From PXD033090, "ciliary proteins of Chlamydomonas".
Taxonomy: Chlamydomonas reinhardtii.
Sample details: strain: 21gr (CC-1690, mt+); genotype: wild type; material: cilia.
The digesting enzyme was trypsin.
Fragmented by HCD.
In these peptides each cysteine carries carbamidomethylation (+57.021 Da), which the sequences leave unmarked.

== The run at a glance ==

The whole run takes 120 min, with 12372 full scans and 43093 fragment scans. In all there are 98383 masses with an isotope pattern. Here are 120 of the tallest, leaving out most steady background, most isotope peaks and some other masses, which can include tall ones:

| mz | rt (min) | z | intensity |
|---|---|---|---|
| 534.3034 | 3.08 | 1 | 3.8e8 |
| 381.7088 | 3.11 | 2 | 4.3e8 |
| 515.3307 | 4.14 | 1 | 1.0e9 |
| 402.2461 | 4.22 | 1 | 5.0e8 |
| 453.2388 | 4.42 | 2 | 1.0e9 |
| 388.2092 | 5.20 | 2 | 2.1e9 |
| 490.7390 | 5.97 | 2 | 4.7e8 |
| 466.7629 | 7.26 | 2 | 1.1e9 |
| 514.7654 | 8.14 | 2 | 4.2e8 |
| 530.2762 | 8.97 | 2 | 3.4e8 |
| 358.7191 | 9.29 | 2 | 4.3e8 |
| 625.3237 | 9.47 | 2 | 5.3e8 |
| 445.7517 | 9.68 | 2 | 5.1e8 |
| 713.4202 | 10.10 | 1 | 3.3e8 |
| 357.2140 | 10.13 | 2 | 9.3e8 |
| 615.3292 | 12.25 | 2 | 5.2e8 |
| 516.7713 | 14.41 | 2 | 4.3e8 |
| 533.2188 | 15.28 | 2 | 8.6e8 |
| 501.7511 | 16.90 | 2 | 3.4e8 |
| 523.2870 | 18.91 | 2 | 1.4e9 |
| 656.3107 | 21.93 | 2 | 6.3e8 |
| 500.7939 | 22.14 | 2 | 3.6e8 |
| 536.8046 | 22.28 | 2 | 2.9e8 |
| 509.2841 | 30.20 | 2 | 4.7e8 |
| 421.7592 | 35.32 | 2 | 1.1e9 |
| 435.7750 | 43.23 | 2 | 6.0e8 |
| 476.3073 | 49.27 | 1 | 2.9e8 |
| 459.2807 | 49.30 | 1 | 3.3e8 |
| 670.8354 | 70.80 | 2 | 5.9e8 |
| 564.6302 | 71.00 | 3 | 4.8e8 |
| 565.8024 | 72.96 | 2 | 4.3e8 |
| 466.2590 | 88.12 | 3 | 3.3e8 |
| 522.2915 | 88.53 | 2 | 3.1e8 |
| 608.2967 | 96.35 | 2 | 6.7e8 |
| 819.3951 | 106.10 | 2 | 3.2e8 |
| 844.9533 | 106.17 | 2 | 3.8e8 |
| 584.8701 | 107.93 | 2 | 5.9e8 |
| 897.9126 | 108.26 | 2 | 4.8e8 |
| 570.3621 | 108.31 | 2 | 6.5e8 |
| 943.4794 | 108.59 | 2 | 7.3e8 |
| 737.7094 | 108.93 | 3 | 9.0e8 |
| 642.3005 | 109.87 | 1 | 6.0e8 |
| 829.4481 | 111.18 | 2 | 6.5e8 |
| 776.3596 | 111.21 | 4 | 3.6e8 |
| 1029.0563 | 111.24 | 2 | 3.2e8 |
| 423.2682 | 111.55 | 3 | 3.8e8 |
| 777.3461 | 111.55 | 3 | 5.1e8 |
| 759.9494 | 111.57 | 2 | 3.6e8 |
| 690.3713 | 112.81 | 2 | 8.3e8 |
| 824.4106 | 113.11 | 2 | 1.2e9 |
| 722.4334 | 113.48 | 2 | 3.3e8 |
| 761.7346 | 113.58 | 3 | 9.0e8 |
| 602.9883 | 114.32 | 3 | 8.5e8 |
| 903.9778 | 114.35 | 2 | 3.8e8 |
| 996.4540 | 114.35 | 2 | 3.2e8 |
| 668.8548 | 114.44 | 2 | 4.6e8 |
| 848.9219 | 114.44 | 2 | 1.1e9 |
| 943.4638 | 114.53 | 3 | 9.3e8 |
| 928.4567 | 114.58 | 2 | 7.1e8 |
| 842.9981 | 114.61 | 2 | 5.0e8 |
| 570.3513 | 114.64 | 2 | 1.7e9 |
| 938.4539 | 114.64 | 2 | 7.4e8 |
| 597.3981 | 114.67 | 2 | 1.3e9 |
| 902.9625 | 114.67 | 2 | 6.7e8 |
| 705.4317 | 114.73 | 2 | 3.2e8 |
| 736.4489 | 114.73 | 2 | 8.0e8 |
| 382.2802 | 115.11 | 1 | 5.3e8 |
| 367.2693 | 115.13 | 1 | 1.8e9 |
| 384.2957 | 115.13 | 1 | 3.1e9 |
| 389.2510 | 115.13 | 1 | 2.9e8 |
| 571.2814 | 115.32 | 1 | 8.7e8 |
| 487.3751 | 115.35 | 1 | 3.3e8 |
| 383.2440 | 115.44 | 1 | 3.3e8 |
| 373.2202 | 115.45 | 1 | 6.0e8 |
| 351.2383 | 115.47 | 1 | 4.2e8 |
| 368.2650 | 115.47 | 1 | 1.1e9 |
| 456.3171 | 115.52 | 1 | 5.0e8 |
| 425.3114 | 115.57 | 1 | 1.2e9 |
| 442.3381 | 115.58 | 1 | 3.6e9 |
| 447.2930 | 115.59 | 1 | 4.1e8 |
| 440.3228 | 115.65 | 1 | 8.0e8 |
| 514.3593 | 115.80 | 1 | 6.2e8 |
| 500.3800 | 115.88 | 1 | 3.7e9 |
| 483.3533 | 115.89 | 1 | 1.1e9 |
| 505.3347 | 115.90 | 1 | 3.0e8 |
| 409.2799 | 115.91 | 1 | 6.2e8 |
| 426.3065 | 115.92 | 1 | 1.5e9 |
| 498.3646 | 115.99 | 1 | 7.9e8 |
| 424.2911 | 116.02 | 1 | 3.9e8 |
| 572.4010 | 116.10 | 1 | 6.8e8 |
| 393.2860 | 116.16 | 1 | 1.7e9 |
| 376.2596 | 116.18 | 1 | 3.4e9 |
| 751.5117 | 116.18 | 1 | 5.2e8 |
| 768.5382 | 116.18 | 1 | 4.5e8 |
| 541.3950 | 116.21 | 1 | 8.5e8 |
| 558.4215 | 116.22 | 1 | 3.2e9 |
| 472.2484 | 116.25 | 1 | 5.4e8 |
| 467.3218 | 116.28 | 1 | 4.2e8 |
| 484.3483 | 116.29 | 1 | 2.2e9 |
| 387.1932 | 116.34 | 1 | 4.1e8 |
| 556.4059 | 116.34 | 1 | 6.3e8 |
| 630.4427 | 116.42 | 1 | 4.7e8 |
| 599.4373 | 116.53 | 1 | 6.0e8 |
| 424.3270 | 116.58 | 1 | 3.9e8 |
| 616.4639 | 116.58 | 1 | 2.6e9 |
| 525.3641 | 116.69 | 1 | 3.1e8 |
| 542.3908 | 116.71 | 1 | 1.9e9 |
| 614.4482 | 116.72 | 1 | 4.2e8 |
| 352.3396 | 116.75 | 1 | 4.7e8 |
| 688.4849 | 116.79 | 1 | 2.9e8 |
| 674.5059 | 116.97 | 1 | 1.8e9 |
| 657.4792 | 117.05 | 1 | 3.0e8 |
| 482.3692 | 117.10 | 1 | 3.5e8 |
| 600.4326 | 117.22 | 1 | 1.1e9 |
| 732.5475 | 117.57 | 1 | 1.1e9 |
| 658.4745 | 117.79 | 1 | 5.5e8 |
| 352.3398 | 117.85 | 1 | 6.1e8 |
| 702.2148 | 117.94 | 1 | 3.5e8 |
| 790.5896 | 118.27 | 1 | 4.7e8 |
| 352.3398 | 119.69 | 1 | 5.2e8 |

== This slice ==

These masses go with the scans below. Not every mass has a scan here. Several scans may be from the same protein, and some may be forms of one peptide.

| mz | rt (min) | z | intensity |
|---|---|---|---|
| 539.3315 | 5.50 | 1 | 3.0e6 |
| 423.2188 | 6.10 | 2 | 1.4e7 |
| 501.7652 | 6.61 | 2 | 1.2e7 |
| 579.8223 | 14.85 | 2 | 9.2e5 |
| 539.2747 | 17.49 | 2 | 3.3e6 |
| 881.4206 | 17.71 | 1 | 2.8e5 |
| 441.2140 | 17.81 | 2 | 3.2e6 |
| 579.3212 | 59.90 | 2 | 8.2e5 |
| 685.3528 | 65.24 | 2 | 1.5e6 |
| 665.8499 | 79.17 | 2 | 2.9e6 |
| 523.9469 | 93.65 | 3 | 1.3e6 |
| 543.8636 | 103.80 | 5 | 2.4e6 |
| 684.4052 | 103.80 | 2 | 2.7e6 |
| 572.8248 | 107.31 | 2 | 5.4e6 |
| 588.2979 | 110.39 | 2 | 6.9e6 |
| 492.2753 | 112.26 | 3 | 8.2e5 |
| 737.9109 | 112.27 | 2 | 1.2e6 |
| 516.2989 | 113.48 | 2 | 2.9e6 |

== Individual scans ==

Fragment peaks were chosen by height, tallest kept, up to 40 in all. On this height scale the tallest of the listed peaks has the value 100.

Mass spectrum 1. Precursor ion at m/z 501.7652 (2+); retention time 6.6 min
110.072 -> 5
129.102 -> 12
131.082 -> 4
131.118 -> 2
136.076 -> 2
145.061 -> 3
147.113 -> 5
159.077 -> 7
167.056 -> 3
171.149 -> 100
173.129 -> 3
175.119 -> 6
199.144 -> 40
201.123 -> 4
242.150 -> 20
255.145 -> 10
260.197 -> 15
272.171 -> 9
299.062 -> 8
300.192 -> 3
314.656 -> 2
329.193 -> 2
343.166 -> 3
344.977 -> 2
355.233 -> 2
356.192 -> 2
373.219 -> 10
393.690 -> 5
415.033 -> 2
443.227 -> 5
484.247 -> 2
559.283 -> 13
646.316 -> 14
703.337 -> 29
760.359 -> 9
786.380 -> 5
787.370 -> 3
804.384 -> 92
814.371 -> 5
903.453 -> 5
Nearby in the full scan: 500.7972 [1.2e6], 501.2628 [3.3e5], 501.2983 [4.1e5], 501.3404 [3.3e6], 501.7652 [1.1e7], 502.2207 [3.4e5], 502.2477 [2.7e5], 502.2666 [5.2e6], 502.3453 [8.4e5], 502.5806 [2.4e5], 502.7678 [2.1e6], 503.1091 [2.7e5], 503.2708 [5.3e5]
Candidates:
- VVTGSGETPR - 99%
Protein: Calponin-homology (CH) domain-containing protein (CHLRE_17g704300v5, A0A2K3CP55)
Annotated peaks:
110.072 -> 5 unknown
129.102 -> 12 unknown
131.082 -> 4 internal-TG-CO
131.118 -> 2 unknown
136.076 -> 2 unknown
145.061 -> 3 internal-GS
147.113 -> 5 unknown
159.077 -> 7 internal-TG
167.056 -> 3 unknown
171.149 -> 100 a2
173.129 -> 3 internal-VT-CO
175.119 -> 6 y1
199.144 -> 40 b2
201.123 -> 4 internal-VT
242.150 -> 20 unknown
255.145 -> 10 y2-NH3
260.197 -> 15 unknown
272.171 -> 9 y2
299.062 -> 8 unknown
300.192 -> 3 b3
314.656 -> 2 y6-H2O²⁺
329.193 -> 2 unknown
343.166 -> 3 y7-H2O²⁺
344.977 -> 2 unknown
355.233 -> 2 unknown
356.192 -> 2 y3-NH3
373.219 -> 10 y3
393.690 -> 5 y8-H2O²⁺
415.033 -> 2 unknown
443.227 -> 5 y9-H2O²⁺
484.247 -> 2 y4-H2O
559.283 -> 13 y5
646.316 -> 14 y6
703.337 -> 29 y7
760.359 -> 9 unknown
786.380 -> 5 y8-H2O
787.370 -> 3 unknown
804.384 -> 92 y8
814.371 -> 5 unknown
903.453 -> 5 y9

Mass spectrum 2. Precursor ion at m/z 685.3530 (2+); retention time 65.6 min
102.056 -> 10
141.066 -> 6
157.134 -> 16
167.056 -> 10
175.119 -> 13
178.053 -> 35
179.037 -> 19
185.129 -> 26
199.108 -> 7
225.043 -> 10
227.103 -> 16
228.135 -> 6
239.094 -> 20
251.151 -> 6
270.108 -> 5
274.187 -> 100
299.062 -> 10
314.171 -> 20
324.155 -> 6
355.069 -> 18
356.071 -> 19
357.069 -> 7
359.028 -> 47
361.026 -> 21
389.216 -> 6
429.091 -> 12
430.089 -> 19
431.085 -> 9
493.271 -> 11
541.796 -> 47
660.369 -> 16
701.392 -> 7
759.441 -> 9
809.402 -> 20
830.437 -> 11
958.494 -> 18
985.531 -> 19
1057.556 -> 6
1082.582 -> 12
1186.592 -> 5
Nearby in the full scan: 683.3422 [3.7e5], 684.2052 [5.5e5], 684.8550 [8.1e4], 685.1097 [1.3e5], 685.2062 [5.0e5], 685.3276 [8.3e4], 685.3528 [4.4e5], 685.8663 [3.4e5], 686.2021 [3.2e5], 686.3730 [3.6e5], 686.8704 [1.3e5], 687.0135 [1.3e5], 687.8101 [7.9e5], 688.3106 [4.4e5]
Candidates:
- ASEPPEVGTIDVR - 99%
Protein: Calponin-homology (CH) domain-containing protein (CHLRE_17g704300v5, A0A2K3CP55)
Annotated peaks:
102.056 -> 10 imm. E
141.066 -> 6 b2-H2O
157.134 -> 16 unknown
167.056 -> 10 unknown
175.119 -> 13 y1
178.053 -> 35 unknown
179.037 -> 19 unknown
185.129 -> 26 unknown
199.108 -> 7 unknown
225.043 -> 10 unknown
227.103 -> 16 unknown
228.135 -> 6 unknown
239.094 -> 20 unknown
251.151 -> 6 unknown
270.108 -> 5 b3-H2O
274.187 -> 100 y2
299.062 -> 10 unknown
314.171 -> 20 unknown
324.155 -> 6 internal-EPP
355.069 -> 18 unknown
356.071 -> 19 unknown
357.069 -> 7 unknown
359.028 -> 47 unknown
361.026 -> 21 unknown
389.216 -> 6 y3
429.091 -> 12 unknown
430.089 -> 19 unknown
431.085 -> 9 unknown
493.271 -> 11 y9²⁺
541.796 -> 47 y10²⁺
660.369 -> 16 y6
701.392 -> 7 unknown
759.441 -> 9 y7
809.402 -> 20 unknown
830.437 -> 11 unknown
958.494 -> 18 unknown
985.531 -> 19 y9
1057.556 -> 6 unknown
1082.582 -> 12 y10
1186.592 -> 5 unknown
Probably co-isolated: IAEVQEQIADVR (2+), giving 185.13 [b2] | 314.17 [b3] | 701.39 [y6] | 830.44 [y7] | 958.49 [y8]

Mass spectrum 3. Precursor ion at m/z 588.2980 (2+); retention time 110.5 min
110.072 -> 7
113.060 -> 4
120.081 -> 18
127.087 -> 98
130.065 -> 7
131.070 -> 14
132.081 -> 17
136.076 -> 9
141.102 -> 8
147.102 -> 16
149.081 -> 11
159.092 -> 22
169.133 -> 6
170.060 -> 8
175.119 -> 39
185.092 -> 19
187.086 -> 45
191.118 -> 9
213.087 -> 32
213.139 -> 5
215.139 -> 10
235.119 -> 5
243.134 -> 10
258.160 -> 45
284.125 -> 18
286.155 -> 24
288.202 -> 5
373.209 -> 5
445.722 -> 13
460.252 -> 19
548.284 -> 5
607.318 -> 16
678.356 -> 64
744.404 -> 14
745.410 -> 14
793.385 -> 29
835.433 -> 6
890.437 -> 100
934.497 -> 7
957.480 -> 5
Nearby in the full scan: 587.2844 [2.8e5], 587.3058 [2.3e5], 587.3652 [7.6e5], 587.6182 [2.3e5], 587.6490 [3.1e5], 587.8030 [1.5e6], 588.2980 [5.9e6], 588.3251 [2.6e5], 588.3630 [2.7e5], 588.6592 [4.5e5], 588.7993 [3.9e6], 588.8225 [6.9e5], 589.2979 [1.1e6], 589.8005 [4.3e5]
Candidates:
- VWPDAFGLDR - 98%
Protein: Calponin-homology (CH) domain-containing protein (CHLRE_17g704300v5, A0A2K3CP55)
Annotated peaks:
110.072 -> 7 unknown
113.060 -> 4 unknown
120.081 -> 18 imm. F
127.087 -> 98 unknown
130.065 -> 7 unknown
131.070 -> 14 unknown
132.081 -> 17 unknown
136.076 -> 9 unknown
141.102 -> 8 unknown
147.102 -> 16 unknown
149.081 -> 11 unknown
159.092 -> 22 imm. W
169.133 -> 6 unknown
170.060 -> 8 unknown
175.119 -> 39 y1
185.092 -> 19 internal-PD-CO
187.086 -> 45 unknown
191.118 -> 9 unknown
213.087 -> 32 internal-PD
213.139 -> 5 unknown
215.139 -> 10 unknown
235.119 -> 5 unknown
243.134 -> 10 unknown
258.160 -> 45 a2
284.125 -> 18 internal-PDA
286.155 -> 24 b2
288.202 -> 5 unknown
373.209 -> 5 unknown
445.722 -> 13 y8²⁺
460.252 -> 19 y4
548.284 -> 5 unknown
607.318 -> 16 y5
678.356 -> 64 y6
744.404 -> 14 unknown
745.410 -> 14 unknown
793.385 -> 29 y7
835.433 -> 6 unknown
890.437 -> 100 y8
934.497 -> 7 unknown
957.480 -> 5 unknown

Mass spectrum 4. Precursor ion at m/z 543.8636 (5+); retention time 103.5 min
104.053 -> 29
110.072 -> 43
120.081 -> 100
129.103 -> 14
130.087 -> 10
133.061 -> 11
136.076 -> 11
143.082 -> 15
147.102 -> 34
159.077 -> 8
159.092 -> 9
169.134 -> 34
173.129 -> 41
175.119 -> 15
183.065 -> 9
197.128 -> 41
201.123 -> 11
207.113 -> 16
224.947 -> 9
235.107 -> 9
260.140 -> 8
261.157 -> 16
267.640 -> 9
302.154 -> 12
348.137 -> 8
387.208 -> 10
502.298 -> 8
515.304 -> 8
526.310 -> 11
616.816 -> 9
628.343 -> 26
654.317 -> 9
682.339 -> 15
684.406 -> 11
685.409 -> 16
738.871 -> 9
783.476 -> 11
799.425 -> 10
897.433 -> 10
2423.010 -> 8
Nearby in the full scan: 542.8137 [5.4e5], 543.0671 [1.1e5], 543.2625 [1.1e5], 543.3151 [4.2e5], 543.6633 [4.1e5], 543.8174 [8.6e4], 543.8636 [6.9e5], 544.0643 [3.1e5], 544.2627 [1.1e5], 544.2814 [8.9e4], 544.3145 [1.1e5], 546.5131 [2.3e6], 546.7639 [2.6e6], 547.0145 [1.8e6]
Candidates:
- FSMPVTGTTDNSLMTHHAFHQLNK at M+1 - 85%
Protein: Calponin-homology (CH) domain-containing protein (CHLRE_17g704300v5, A0A2K3CP55)
Annotated peaks:
104.053 -> 29 imm. M
110.072 -> 43 imm. H
120.081 -> 100 imm. F
129.103 -> 14 y1-H2O
130.087 -> 10 y1-NH3
133.061 -> 11 unknown
136.076 -> 11 unknown
143.082 -> 15 unknown
147.102 -> 34 unknown
159.077 -> 8 unknown
159.092 -> 9 unknown
169.134 -> 34 unknown
173.129 -> 41 unknown
175.119 -> 15 unknown
183.065 -> 9 unknown
197.128 -> 41 unknown
201.123 -> 11 unknown
207.113 -> 16 a2
224.947 -> 9 unknown
235.107 -> 9 b2
260.140 -> 8 unknown
261.157 -> 16 y2
267.640 -> 9 unknown
302.154 -> 12 unknown
348.137 -> 8 b3-H2O
387.208 -> 10 unknown
502.298 -> 8 y4
515.304 -> 8 unknown
526.310 -> 11 unknown
616.816 -> 9 y10²⁺
628.343 -> 26 unknown
654.317 -> 9 unknown
682.339 -> 15 y11²⁺
684.406 -> 11 unknown
685.409 -> 16 unknown
738.871 -> 9 y12²⁺
783.476 -> 11 unknown
799.425 -> 10 unknown
897.433 -> 10 unknown
2423.010 -> 8 unknown

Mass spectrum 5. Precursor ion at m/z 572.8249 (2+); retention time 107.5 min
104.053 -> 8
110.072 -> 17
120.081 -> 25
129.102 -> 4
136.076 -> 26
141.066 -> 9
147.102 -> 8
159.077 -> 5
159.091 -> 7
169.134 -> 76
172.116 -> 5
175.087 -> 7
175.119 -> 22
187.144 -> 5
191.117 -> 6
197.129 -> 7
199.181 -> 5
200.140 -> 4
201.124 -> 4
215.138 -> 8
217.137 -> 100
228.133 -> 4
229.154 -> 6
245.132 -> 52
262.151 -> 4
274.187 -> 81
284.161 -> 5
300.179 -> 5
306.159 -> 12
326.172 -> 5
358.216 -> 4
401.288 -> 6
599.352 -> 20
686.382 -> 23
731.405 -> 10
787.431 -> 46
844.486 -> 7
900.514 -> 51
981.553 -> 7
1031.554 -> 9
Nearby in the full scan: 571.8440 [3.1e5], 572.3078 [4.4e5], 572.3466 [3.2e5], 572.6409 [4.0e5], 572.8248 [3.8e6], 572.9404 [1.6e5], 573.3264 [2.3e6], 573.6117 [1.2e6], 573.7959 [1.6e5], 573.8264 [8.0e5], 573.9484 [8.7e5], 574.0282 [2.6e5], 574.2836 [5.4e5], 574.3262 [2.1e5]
Candidates:
- IMLTSPLDVR - 99%
Protein: Calponin-homology (CH) domain-containing protein (CHLRE_17g704300v5, A0A2K3CP55)
Annotated peaks:
104.053 -> 8 imm. M
110.072 -> 17 unknown
120.081 -> 25 unknown
129.102 -> 4 unknown
136.076 -> 26 unknown
141.066 -> 9 unknown
147.102 -> 8 unknown
159.077 -> 5 unknown
159.091 -> 7 unknown
169.134 -> 76 unknown
172.116 -> 5 unknown
175.087 -> 7 unknown
175.119 -> 22 y1
187.144 -> 5 internal-LT-CO
191.117 -> 6 unknown
197.129 -> 7 internal-LT-H2O
199.181 -> 5 unknown
200.140 -> 4 unknown
201.124 -> 4 unknown
215.138 -> 8 internal-LT
217.137 -> 100 a2
228.133 -> 4 unknown
229.154 -> 6 unknown
245.132 -> 52 b2
262.151 -> 4 unknown
274.187 -> 81 y2
284.161 -> 5 unknown
300.179 -> 5 y5²⁺
306.159 -> 12 unknown
326.172 -> 5 internal-PLD
358.216 -> 4 b3
401.288 -> 6 unknown
599.352 -> 20 y5
686.382 -> 23 y6
731.405 -> 10 unknown
787.431 -> 46 y7
844.486 -> 7 unknown
900.514 -> 51 y8
981.553 -> 7 unknown
1031.554 -> 9 y9
Probably co-isolated: ADYECVHLSAGDLLR (3+), giving 401.29 [y3] | 731.41 [y7] | 844.49 [y8] | 981.55 [y9]

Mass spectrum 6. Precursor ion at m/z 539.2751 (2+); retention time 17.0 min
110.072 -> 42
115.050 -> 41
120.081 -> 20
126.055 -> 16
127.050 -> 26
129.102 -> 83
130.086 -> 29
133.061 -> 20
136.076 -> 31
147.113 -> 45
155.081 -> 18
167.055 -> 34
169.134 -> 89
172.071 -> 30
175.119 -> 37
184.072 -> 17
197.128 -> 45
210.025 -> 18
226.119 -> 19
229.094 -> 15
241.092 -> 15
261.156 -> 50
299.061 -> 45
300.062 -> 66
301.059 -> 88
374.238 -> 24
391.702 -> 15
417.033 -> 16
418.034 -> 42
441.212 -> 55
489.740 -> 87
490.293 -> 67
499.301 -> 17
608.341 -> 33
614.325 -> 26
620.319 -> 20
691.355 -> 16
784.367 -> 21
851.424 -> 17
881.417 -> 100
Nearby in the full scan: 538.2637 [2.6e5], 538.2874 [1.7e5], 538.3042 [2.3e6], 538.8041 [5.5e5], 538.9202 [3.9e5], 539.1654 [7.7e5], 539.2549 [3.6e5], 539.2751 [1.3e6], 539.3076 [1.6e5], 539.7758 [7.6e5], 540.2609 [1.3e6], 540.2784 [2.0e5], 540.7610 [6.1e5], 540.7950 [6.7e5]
Candidates:
- VPPGMASQYK - 90%
Protein: Calponin-homology (CH) domain-containing protein (CHLRE_17g704300v5, A0A2K3CP55)
Annotated peaks:
110.072 -> 42 unknown
115.050 -> 41 unknown
120.081 -> 20 unknown
126.055 -> 16 unknown
127.050 -> 26 unknown
129.102 -> 83 y1-H2O
130.086 -> 29 y1-NH3
133.061 -> 20 unknown
136.076 -> 31 imm. Y
147.113 -> 45 y1
155.081 -> 18 unknown
167.055 -> 34 unknown
169.134 -> 89 a2
172.071 -> 30 unknown
175.119 -> 37 unknown
184.072 -> 17 unknown
197.128 -> 45 b2
210.025 -> 18 unknown
226.119 -> 19 unknown
229.094 -> 15 unknown
241.092 -> 15 unknown
261.156 -> 50 unknown
299.061 -> 45 unknown
300.062 -> 66 unknown
301.059 -> 88 unknown
374.238 -> 24 unknown
391.702 -> 15 unknown
417.033 -> 16 unknown
418.034 -> 42 unknown
441.212 -> 55 y8²⁺
489.740 -> 87 y9²⁺
490.293 -> 67 unknown
499.301 -> 17 unknown
608.341 -> 33 unknown
614.325 -> 26 unknown
620.319 -> 20 unknown
691.355 -> 16 unknown
784.367 -> 21 y7
851.424 -> 17 unknown
881.417 -> 100 y8
Probably co-isolated: GGGGGGESFLNK (2+), giving 115.05 [b2] | 172.07 [b3] | 229.09 [b4] | 261.16 [y2] | 374.24 [y3] | 608.34 [y5] | 851.42 [y8]

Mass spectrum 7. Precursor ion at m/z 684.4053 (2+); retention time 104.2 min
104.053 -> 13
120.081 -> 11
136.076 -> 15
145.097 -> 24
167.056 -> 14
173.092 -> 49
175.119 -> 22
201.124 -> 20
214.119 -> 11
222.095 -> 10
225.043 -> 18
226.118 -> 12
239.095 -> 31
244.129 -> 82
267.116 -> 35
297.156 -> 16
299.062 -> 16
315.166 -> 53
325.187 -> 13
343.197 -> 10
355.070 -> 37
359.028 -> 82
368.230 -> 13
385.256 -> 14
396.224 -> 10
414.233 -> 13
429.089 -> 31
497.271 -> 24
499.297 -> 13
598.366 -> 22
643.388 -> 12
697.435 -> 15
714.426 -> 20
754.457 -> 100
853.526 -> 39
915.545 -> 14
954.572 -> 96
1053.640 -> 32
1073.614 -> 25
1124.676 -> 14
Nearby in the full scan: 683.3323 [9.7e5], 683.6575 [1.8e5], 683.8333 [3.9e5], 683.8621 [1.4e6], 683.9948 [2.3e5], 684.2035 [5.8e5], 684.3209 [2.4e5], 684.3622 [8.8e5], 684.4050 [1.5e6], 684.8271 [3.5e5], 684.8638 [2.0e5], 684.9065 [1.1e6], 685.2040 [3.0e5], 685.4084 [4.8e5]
Candidates:
- TAAAVTVGVVNPLR - 99%
Protein: Calponin-homology (CH) domain-containing protein (CHLRE_17g704300v5, A0A2K3CP55)
Annotated peaks:
104.053 -> 13 unknown
120.081 -> 11 unknown
136.076 -> 15 unknown
145.097 -> 24 a2
167.056 -> 14 unknown
173.092 -> 49 b2
175.119 -> 22 y1
201.124 -> 20 internal-VT
214.119 -> 11 internal-VN
222.095 -> 10 unknown
225.043 -> 18 unknown
226.118 -> 12 b3-H2O
239.095 -> 31 unknown
244.129 -> 82 b3
267.116 -> 35 unknown
297.156 -> 16 b4-H2O
299.062 -> 16 unknown
315.166 -> 53 b4
325.187 -> 13 internal-NPL
343.197 -> 10 internal-AAVT
355.070 -> 37 unknown
359.028 -> 82 unknown
368.230 -> 13 y3-NH3
385.256 -> 14 y3
396.224 -> 10 b5-H2O
414.233 -> 13 b5
429.089 -> 31 unknown
497.271 -> 24 b6-H2O
499.297 -> 13 y4
598.366 -> 22 y5
643.388 -> 12 unknown
697.435 -> 15 y6
714.426 -> 20 unknown
754.457 -> 100 y7
853.526 -> 39 y8
915.545 -> 14 unknown
954.572 -> 96 y9
1053.640 -> 32 y10
1073.614 -> 25 unknown
1124.676 -> 14 y11

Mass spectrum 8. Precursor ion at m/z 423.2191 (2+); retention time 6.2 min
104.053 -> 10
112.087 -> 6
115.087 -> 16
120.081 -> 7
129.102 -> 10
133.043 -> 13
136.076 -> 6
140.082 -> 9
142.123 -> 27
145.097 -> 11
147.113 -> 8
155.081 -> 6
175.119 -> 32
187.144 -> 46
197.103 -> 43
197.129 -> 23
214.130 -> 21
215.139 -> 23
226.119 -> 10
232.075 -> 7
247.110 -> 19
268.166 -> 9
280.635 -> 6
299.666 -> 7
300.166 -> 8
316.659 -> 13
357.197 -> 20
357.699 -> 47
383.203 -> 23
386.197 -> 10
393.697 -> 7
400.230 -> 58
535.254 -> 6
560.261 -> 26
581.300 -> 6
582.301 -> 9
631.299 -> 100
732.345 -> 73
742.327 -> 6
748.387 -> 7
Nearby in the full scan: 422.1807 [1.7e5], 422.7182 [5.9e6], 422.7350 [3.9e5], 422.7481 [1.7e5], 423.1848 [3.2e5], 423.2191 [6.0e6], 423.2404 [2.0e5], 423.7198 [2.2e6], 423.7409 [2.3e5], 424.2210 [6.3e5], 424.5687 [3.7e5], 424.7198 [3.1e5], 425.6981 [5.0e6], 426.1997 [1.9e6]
Candidates:
- ITACPQR - 99%
Protein: Calponin-homology (CH) domain-containing protein (CHLRE_17g704300v5, A0A2K3CP55)
Annotated peaks:
104.053 -> 10 unknown
112.087 -> 6 imm. R-NH3
115.087 -> 16 unknown
120.081 -> 7 unknown
129.102 -> 10 unknown
133.043 -> 13 imm. C(cam)
136.076 -> 6 unknown
140.082 -> 9 unknown
142.123 -> 27 unknown
145.097 -> 11 unknown
147.113 -> 8 unknown
155.081 -> 6 unknown
175.119 -> 32 y1
187.144 -> 46 a2
197.103 -> 43 unknown
197.129 -> 23 b2-H2O
214.130 -> 21 unknown
215.139 -> 23 b2
226.119 -> 10 internal-PQ
232.075 -> 7 internal-AC
247.110 -> 19 unknown
268.166 -> 9 b3-H2O
280.635 -> 6 y4²⁺
299.666 -> 7 unknown
300.166 -> 8 unknown
316.659 -> 13 unknown
357.197 -> 20 unknown
357.699 -> 47 unknown
383.203 -> 23 y3-NH3
386.197 -> 10 unknown
393.697 -> 7 unknown
400.230 -> 58 y3
535.254 -> 6 unknown
560.261 -> 26 y4
581.300 -> 6 unknown
582.301 -> 9 unknown
631.299 -> 100 y5
732.345 -> 73 y6
742.327 -> 6 unknown
748.387 -> 7 unknown

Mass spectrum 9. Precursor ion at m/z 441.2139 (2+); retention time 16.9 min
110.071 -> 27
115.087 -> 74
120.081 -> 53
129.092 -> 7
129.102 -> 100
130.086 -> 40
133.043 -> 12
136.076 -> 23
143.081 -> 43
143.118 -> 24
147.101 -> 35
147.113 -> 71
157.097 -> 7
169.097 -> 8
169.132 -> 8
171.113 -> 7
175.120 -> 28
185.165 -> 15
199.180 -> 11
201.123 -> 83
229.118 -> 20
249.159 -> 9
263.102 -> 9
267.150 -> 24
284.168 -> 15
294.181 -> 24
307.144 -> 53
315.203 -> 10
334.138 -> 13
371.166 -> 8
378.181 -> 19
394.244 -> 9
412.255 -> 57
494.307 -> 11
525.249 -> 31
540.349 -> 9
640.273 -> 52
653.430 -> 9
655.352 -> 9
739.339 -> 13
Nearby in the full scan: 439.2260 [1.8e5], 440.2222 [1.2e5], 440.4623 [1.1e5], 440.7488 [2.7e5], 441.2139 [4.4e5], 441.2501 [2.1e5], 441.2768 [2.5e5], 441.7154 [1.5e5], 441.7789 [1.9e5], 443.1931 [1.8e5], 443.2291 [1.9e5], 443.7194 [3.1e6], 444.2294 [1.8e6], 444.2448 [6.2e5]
Candidates:
- AAVDFACK - 99%
Protein: Calponin-homology (CH) domain-containing protein (CHLRE_17g704300v5, A0A2K3CP55)
Annotated peaks:
110.071 -> 27 unknown
115.087 -> 74 a2
120.081 -> 53 imm. F
129.092 -> 7 unknown
129.102 -> 100 y1-H2O
130.086 -> 40 y1-NH3
133.043 -> 12 imm. C(cam)
136.076 -> 23 unknown
143.081 -> 43 b2
143.118 -> 24 internal-AV-CO
147.101 -> 35 unknown
147.113 -> 71 y1
157.097 -> 7 unknown
169.097 -> 8 unknown
169.132 -> 8 unknown
171.113 -> 7 internal-AV
175.120 -> 28 unknown
185.165 -> 15 unknown
199.180 -> 11 unknown
201.123 -> 83 unknown
229.118 -> 20 unknown
249.159 -> 9 unknown
263.102 -> 9 internal-DF
267.150 -> 24 unknown
284.168 -> 15 unknown
294.181 -> 24 unknown
307.144 -> 53 y2
315.203 -> 10 unknown
334.138 -> 13 internal-DFA
371.166 -> 8 unknown
378.181 -> 19 y3
394.244 -> 9 unknown
412.255 -> 57 unknown
494.307 -> 11 unknown
525.249 -> 31 y4
540.349 -> 9 unknown
640.273 -> 52 y5
653.430 -> 9 unknown
655.352 -> 9 unknown
739.339 -> 13 y6

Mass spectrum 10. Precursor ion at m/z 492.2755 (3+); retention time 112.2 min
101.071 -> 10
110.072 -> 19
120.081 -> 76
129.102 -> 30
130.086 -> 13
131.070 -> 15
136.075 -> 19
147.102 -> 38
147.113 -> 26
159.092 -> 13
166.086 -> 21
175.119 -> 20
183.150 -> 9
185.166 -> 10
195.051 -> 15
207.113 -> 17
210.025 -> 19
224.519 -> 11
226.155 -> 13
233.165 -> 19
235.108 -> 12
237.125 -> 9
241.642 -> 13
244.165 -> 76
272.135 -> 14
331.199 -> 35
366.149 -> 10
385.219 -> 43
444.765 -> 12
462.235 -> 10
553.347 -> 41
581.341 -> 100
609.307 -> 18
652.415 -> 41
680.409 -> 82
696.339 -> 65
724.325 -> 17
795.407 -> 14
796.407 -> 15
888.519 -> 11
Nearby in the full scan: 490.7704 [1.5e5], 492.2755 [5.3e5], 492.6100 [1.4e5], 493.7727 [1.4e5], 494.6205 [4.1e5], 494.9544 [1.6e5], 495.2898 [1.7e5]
Candidates:
- DRLPVVVSFMSPK - 99%
Protein: Calponin-homology (CH) domain-containing protein (CHLRE_17g704300v5, A0A2K3CP55)
Annotated peaks:
101.071 -> 10 unknown
110.072 -> 19 unknown
120.081 -> 76 imm. F
129.102 -> 30 y1-H2O
130.086 -> 13 y1-NH3
131.070 -> 15 unknown
136.075 -> 19 unknown
147.102 -> 38 unknown
147.113 -> 26 y1
159.092 -> 13 unknown
166.086 -> 21 unknown
175.119 -> 20 unknown
183.150 -> 9 unknown
185.166 -> 10 unknown
195.051 -> 15 unknown
207.113 -> 17 internal-SF-CO
210.025 -> 19 unknown
224.519 -> 11 unknown
226.155 -> 13 y2-H2O
233.165 -> 19 unknown
235.108 -> 12 internal-SF
237.125 -> 9 unknown
241.642 -> 13 b4²⁺
244.165 -> 76 y2
272.135 -> 14 b2
331.199 -> 35 y3
366.149 -> 10 internal-SFM
385.219 -> 43 b3
444.765 -> 12 unknown
462.235 -> 10 y4
553.347 -> 41 a5
581.341 -> 100 b5
609.307 -> 18 y5
652.415 -> 41 a6
680.409 -> 82 b6
696.339 -> 65 y6
724.325 -> 17 unknown
795.407 -> 14 y7
796.407 -> 15 unknown
888.519 -> 11 unknown

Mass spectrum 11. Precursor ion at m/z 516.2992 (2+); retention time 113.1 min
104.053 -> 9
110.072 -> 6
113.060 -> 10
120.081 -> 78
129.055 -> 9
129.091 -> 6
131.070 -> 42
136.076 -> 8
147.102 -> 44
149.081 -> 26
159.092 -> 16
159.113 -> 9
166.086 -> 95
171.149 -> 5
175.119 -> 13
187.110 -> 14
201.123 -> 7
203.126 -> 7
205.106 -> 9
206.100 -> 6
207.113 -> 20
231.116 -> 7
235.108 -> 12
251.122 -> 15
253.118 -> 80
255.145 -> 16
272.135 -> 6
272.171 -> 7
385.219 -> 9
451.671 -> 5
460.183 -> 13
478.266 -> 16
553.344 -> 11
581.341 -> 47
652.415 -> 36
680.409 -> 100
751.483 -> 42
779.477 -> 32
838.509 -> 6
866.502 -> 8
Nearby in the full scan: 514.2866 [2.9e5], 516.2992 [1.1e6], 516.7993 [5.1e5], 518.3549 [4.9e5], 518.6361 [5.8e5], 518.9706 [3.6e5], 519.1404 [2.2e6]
Relative to scan 10, this peptide measures about 443.22 Da lighter. Recurring here: that scan's b2, b3, b5 and b6. Moved by the same mass: scan 10's y5 to 166.09 (y1 here), y6 to 253.12 (y2 here).
Candidates:
- DRLPVVVSF - 99%
Protein: Calponin-homology (CH) domain-containing protein (CHLRE_17g704300v5, A0A2K3CP55)
Annotated peaks:
104.053 -> 9 unknown
110.072 -> 6 unknown
113.060 -> 10 unknown
120.081 -> 78 imm. F
129.055 -> 9 unknown
129.091 -> 6 unknown
131.070 -> 42 unknown
136.076 -> 8 unknown
147.102 -> 44 unknown
149.081 -> 26 unknown
159.092 -> 16 unknown
159.113 -> 9 unknown
166.086 -> 95 y1
171.149 -> 5 unknown
175.119 -> 13 unknown
187.110 -> 14 unknown
201.123 -> 7 unknown
203.126 -> 7 unknown
205.106 -> 9 unknown
206.100 -> 6 unknown
207.113 -> 20 unknown
231.116 -> 7 unknown
235.108 -> 12 y2-H2O
251.122 -> 15 unknown
253.118 -> 80 y2
255.145 -> 16 unknown
272.135 -> 6 b2
272.171 -> 7 unknown
385.219 -> 9 b3
451.671 -> 5 unknown
460.183 -> 13 unknown
478.266 -> 16 unknown
553.344 -> 11 a5
581.341 -> 47 b5
652.415 -> 36 a6
680.409 -> 100 b6
751.483 -> 42 a7
779.477 -> 32 b7
838.509 -> 6 a8
866.502 -> 8 b8

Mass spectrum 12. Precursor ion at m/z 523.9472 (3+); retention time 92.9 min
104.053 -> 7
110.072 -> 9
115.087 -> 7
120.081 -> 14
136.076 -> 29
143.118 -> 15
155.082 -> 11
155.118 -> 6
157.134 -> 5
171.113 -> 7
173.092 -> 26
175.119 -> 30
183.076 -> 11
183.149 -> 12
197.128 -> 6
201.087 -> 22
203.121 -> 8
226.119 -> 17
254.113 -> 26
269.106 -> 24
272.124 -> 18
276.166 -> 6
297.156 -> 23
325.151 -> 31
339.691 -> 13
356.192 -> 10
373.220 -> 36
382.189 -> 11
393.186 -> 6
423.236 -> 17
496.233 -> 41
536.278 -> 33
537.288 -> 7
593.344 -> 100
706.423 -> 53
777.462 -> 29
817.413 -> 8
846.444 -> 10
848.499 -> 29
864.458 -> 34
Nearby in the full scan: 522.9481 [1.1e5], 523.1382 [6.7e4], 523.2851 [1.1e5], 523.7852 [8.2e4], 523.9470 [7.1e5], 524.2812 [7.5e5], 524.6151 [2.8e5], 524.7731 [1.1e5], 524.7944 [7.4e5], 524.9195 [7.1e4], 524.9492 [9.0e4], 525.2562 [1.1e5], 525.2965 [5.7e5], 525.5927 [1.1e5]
Candidates:
- MHLNPIGTGIYPTR - 99%
Protein: Calponin-homology (CH) domain-containing protein (CHLRE_17g704300v5, A0A2K3CP55)
Annotated peaks:
104.053 -> 7 imm. M
110.072 -> 9 imm. H
115.087 -> 7 unknown
120.081 -> 14 unknown
136.076 -> 29 imm. Y
143.118 -> 15 unknown
155.082 -> 11 unknown
155.118 -> 6 unknown
157.134 -> 5 unknown
171.113 -> 7 unknown
173.092 -> 26 unknown
175.119 -> 30 y1
183.076 -> 11 unknown
183.149 -> 12 unknown
197.128 -> 6 unknown
201.087 -> 22 unknown
203.121 -> 8 unknown
226.119 -> 17 unknown
254.113 -> 26 unknown
269.106 -> 24 b2
272.124 -> 18 unknown
276.166 -> 6 y2
297.156 -> 23 unknown
325.151 -> 31 unknown
339.691 -> 13 unknown
356.192 -> 10 y3-NH3
373.220 -> 36 y3
382.189 -> 11 b3
393.186 -> 6 unknown
423.236 -> 17 unknown
496.233 -> 41 b4
536.278 -> 33 y4
537.288 -> 7 unknown
593.344 -> 100 unknown
706.423 -> 53 unknown
777.462 -> 29 unknown
817.413 -> 8 unknown
846.444 -> 10 unknown
848.499 -> 29 unknown
864.458 -> 34 y8

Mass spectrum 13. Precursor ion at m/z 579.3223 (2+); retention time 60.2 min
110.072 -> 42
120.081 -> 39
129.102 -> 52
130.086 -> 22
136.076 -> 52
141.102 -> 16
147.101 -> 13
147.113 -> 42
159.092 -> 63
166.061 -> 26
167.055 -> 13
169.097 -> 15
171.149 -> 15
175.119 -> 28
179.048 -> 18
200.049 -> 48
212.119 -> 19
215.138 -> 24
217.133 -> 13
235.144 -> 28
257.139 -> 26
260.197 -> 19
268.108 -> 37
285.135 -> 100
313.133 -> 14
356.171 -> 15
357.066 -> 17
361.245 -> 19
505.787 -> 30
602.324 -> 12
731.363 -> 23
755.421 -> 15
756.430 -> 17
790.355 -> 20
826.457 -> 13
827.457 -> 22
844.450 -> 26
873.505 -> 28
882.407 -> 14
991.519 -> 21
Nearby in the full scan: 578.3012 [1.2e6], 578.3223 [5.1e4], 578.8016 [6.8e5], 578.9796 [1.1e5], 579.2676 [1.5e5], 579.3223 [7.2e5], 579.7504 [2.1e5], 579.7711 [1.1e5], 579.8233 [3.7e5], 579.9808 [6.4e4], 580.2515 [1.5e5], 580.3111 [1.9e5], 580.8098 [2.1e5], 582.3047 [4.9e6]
Candidates:
- FHANDVLTIK - 99%
Protein: Calponin-homology (CH) domain-containing protein (CHLRE_17g704300v5, A0A2K3CP55)
Annotated peaks:
110.072 -> 42 imm. H
120.081 -> 39 imm. F
129.102 -> 52 y1-H2O
130.086 -> 22 y1-NH3
136.076 -> 52 unknown
141.102 -> 16 unknown
147.101 -> 13 unknown
147.113 -> 42 y1
159.092 -> 63 unknown
166.061 -> 26 unknown
167.055 -> 13 unknown
169.097 -> 15 unknown
171.149 -> 15 unknown
175.119 -> 28 unknown
179.048 -> 18 unknown
200.049 -> 48 unknown
212.119 -> 19 unknown
215.138 -> 24 unknown
217.133 -> 13 unknown
235.144 -> 28 unknown
257.139 -> 26 a2
260.197 -> 19 y2
268.108 -> 37 unknown
285.135 -> 100 b2
313.133 -> 14 unknown
356.171 -> 15 b3
357.066 -> 17 unknown
361.245 -> 19 y3
505.787 -> 30 y9²⁺
602.324 -> 12 unknown
731.363 -> 23 unknown
755.421 -> 15 unknown
756.430 -> 17 unknown
790.355 -> 20 unknown
826.457 -> 13 unknown
827.457 -> 22 unknown
844.450 -> 26 unknown
873.505 -> 28 y8
882.407 -> 14 unknown
991.519 -> 21 unknown

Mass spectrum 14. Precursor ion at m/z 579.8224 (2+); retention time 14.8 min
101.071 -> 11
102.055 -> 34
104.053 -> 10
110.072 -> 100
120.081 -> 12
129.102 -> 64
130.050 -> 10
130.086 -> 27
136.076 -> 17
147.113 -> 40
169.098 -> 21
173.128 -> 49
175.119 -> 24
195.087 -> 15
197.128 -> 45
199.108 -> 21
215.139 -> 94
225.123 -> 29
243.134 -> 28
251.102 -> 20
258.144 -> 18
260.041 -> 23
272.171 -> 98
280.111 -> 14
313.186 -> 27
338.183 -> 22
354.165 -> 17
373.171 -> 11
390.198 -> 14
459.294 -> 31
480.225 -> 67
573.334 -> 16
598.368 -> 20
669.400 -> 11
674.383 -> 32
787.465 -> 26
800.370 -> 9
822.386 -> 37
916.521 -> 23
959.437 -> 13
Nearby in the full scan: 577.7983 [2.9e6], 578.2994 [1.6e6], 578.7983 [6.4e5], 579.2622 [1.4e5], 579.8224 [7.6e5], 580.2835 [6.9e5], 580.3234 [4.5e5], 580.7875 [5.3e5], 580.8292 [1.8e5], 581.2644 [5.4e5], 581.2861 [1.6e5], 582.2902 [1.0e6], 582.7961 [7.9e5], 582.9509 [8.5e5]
Candidates:
- ELELTNPSKK - 99%
Protein: Calponin-homology (CH) domain-containing protein (CHLRE_17g704300v5, A0A2K3CP55)
Annotated peaks:
101.071 -> 11 unknown
102.055 -> 34 a1
104.053 -> 10 unknown
110.072 -> 100 unknown
120.081 -> 12 unknown
129.102 -> 64 y1-H2O
130.050 -> 10 unknown
130.086 -> 27 y1-NH3
136.076 -> 17 unknown
147.113 -> 40 y1
169.098 -> 21 unknown
173.128 -> 49 unknown
175.119 -> 24 unknown
195.087 -> 15 unknown
197.128 -> 45 unknown
199.108 -> 21 unknown
215.139 -> 94 a2
225.123 -> 29 b2-H2O
243.134 -> 28 b2
251.102 -> 20 unknown
258.144 -> 18 unknown
260.041 -> 23 unknown
272.171 -> 98 unknown
280.111 -> 14 unknown
313.186 -> 27 internal-PSK
338.183 -> 22 unknown
354.165 -> 17 b3-H2O
373.171 -> 11 unknown
390.198 -> 14 unknown
459.294 -> 31 y4
480.225 -> 67 unknown
573.334 -> 16 y5
598.368 -> 20 unknown
669.400 -> 11 unknown
674.383 -> 32 y6
787.465 -> 26 y7
800.370 -> 9 unknown
822.386 -> 37 unknown
916.521 -> 23 y8
959.437 -> 13 unknown
Probably co-isolated: TVHGMMLNEK (2+), giving 338.18 [b3] | 390.20 [y3] | 822.39 [y7] | 959.44 [y8]

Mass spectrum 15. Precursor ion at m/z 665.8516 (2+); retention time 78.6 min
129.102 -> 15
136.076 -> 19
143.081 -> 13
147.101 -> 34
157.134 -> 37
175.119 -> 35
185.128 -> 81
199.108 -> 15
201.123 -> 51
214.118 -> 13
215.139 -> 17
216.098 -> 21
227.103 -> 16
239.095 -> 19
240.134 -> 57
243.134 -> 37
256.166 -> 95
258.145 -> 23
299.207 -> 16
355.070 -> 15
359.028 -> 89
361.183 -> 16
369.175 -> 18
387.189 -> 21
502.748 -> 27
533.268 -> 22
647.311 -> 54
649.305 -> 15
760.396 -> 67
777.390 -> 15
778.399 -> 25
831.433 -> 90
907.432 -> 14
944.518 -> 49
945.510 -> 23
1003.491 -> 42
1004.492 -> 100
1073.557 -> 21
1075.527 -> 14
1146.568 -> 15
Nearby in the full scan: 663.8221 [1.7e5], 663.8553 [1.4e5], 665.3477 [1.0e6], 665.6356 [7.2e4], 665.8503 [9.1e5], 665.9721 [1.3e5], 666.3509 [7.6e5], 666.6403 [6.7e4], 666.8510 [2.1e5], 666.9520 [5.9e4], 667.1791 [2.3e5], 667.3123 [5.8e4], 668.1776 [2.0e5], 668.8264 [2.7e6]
Candidates:
- GSLELAINATGER - 99%
Protein: Calponin-homology (CH) domain-containing protein (CHLRE_17g704300v5, A0A2K3CP55)
Annotated peaks:
129.102 -> 15 unknown
136.076 -> 19 unknown
143.081 -> 13 unknown
147.101 -> 34 unknown
157.134 -> 37 unknown
175.119 -> 35 y1
185.128 -> 81 unknown
199.108 -> 15 unknown
201.123 -> 51 unknown
214.118 -> 13 unknown
215.139 -> 17 unknown
216.098 -> 21 unknown
227.103 -> 16 unknown
239.095 -> 19 unknown
240.134 -> 57 b3-H2O
243.134 -> 37 unknown
256.166 -> 95 unknown
258.145 -> 23 b3
299.207 -> 16 unknown
355.070 -> 15 unknown
359.028 -> 89 unknown
361.183 -> 16 y3
369.175 -> 18 b4-H2O
387.189 -> 21 b4
502.748 -> 27 unknown
533.268 -> 22 y5
647.311 -> 54 y6
649.305 -> 15 unknown
760.396 -> 67 y7
777.390 -> 15 unknown
778.399 -> 25 unknown
831.433 -> 90 y8
907.432 -> 14 unknown
944.518 -> 49 y9
945.510 -> 23 unknown
1003.491 -> 42 unknown
1004.492 -> 100 unknown
1073.557 -> 21 y10
1075.527 -> 14 unknown
1146.568 -> 15 unknown

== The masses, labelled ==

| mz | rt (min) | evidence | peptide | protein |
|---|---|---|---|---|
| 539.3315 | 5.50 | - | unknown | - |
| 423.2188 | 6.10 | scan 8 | ITACPQR | Calponin-homology (CH) domain-containing protein (A0A2K3CP55) |
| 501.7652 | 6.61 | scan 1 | VVTGSGETPR | Calponin-homology (CH) domain-containing protein (A0A2K3CP55) |
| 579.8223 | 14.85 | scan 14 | ELELTNPSKK | Calponin-homology (CH) domain-containing protein (A0A2K3CP55) |
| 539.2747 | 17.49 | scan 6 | VPPGMASQYK | Calponin-homology (CH) domain-containing protein (A0A2K3CP55) |
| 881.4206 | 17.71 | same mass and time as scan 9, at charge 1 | AAVDFACK | Calponin-homology (CH) domain-containing protein (A0A2K3CP55) |
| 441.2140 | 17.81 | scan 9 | AAVDFACK | Calponin-homology (CH) domain-containing protein (A0A2K3CP55) |
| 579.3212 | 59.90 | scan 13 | FHANDVLTIK | Calponin-homology (CH) domain-containing protein (A0A2K3CP55) |
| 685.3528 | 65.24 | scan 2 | ASEPPEVGTIDVR | Calponin-homology (CH) domain-containing protein (A0A2K3CP55) |
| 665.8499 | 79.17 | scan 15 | GSLELAINATGER | Calponin-homology (CH) domain-containing protein (A0A2K3CP55) |
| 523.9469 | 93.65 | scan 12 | MHLNPIGTGIYPTR | Calponin-homology (CH) domain-containing protein (A0A2K3CP55) |
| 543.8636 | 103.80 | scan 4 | FSMPVTGTTDNSLMTHHAFHQLNK at M+1 | Calponin-homology (CH) domain-containing protein (A0A2K3CP55) |
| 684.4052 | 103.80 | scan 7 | TAAAVTVGVVNPLR | Calponin-homology (CH) domain-containing protein (A0A2K3CP55) |
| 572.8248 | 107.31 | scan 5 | IMLTSPLDVR | Calponin-homology (CH) domain-containing protein (A0A2K3CP55) |
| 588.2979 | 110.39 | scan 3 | VWPDAFGLDR | Calponin-homology (CH) domain-containing protein (A0A2K3CP55) |
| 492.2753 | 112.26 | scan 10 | DRLPVVVSFMSPK | Calponin-homology (CH) domain-containing protein (A0A2K3CP55) |
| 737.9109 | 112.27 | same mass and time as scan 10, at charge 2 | DRLPVVVSFMSPK | Calponin-homology (CH) domain-containing protein (A0A2K3CP55) |
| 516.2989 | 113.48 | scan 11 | DRLPVVVSF | Calponin-homology (CH) domain-containing protein (A0A2K3CP55) |

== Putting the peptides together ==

- Scans 1, 2, 3, 4, 5, 6, 7, 8, 9, 10, 11, 12, 13, 14 and 15: 15 peptides of Calponin-homology (CH) domain-containing protein (CHLRE_17g704300v5, A0A2K3CP55). These scans cover residues 900-909, 1115-1124, 1309-1321, 1339-1362, 1691-1698, 1706-1715, 1878-1887, 2076-2099, 2181-2193, 2254-2270, 2296-2308 and 2313-2326 of its 2939 residues.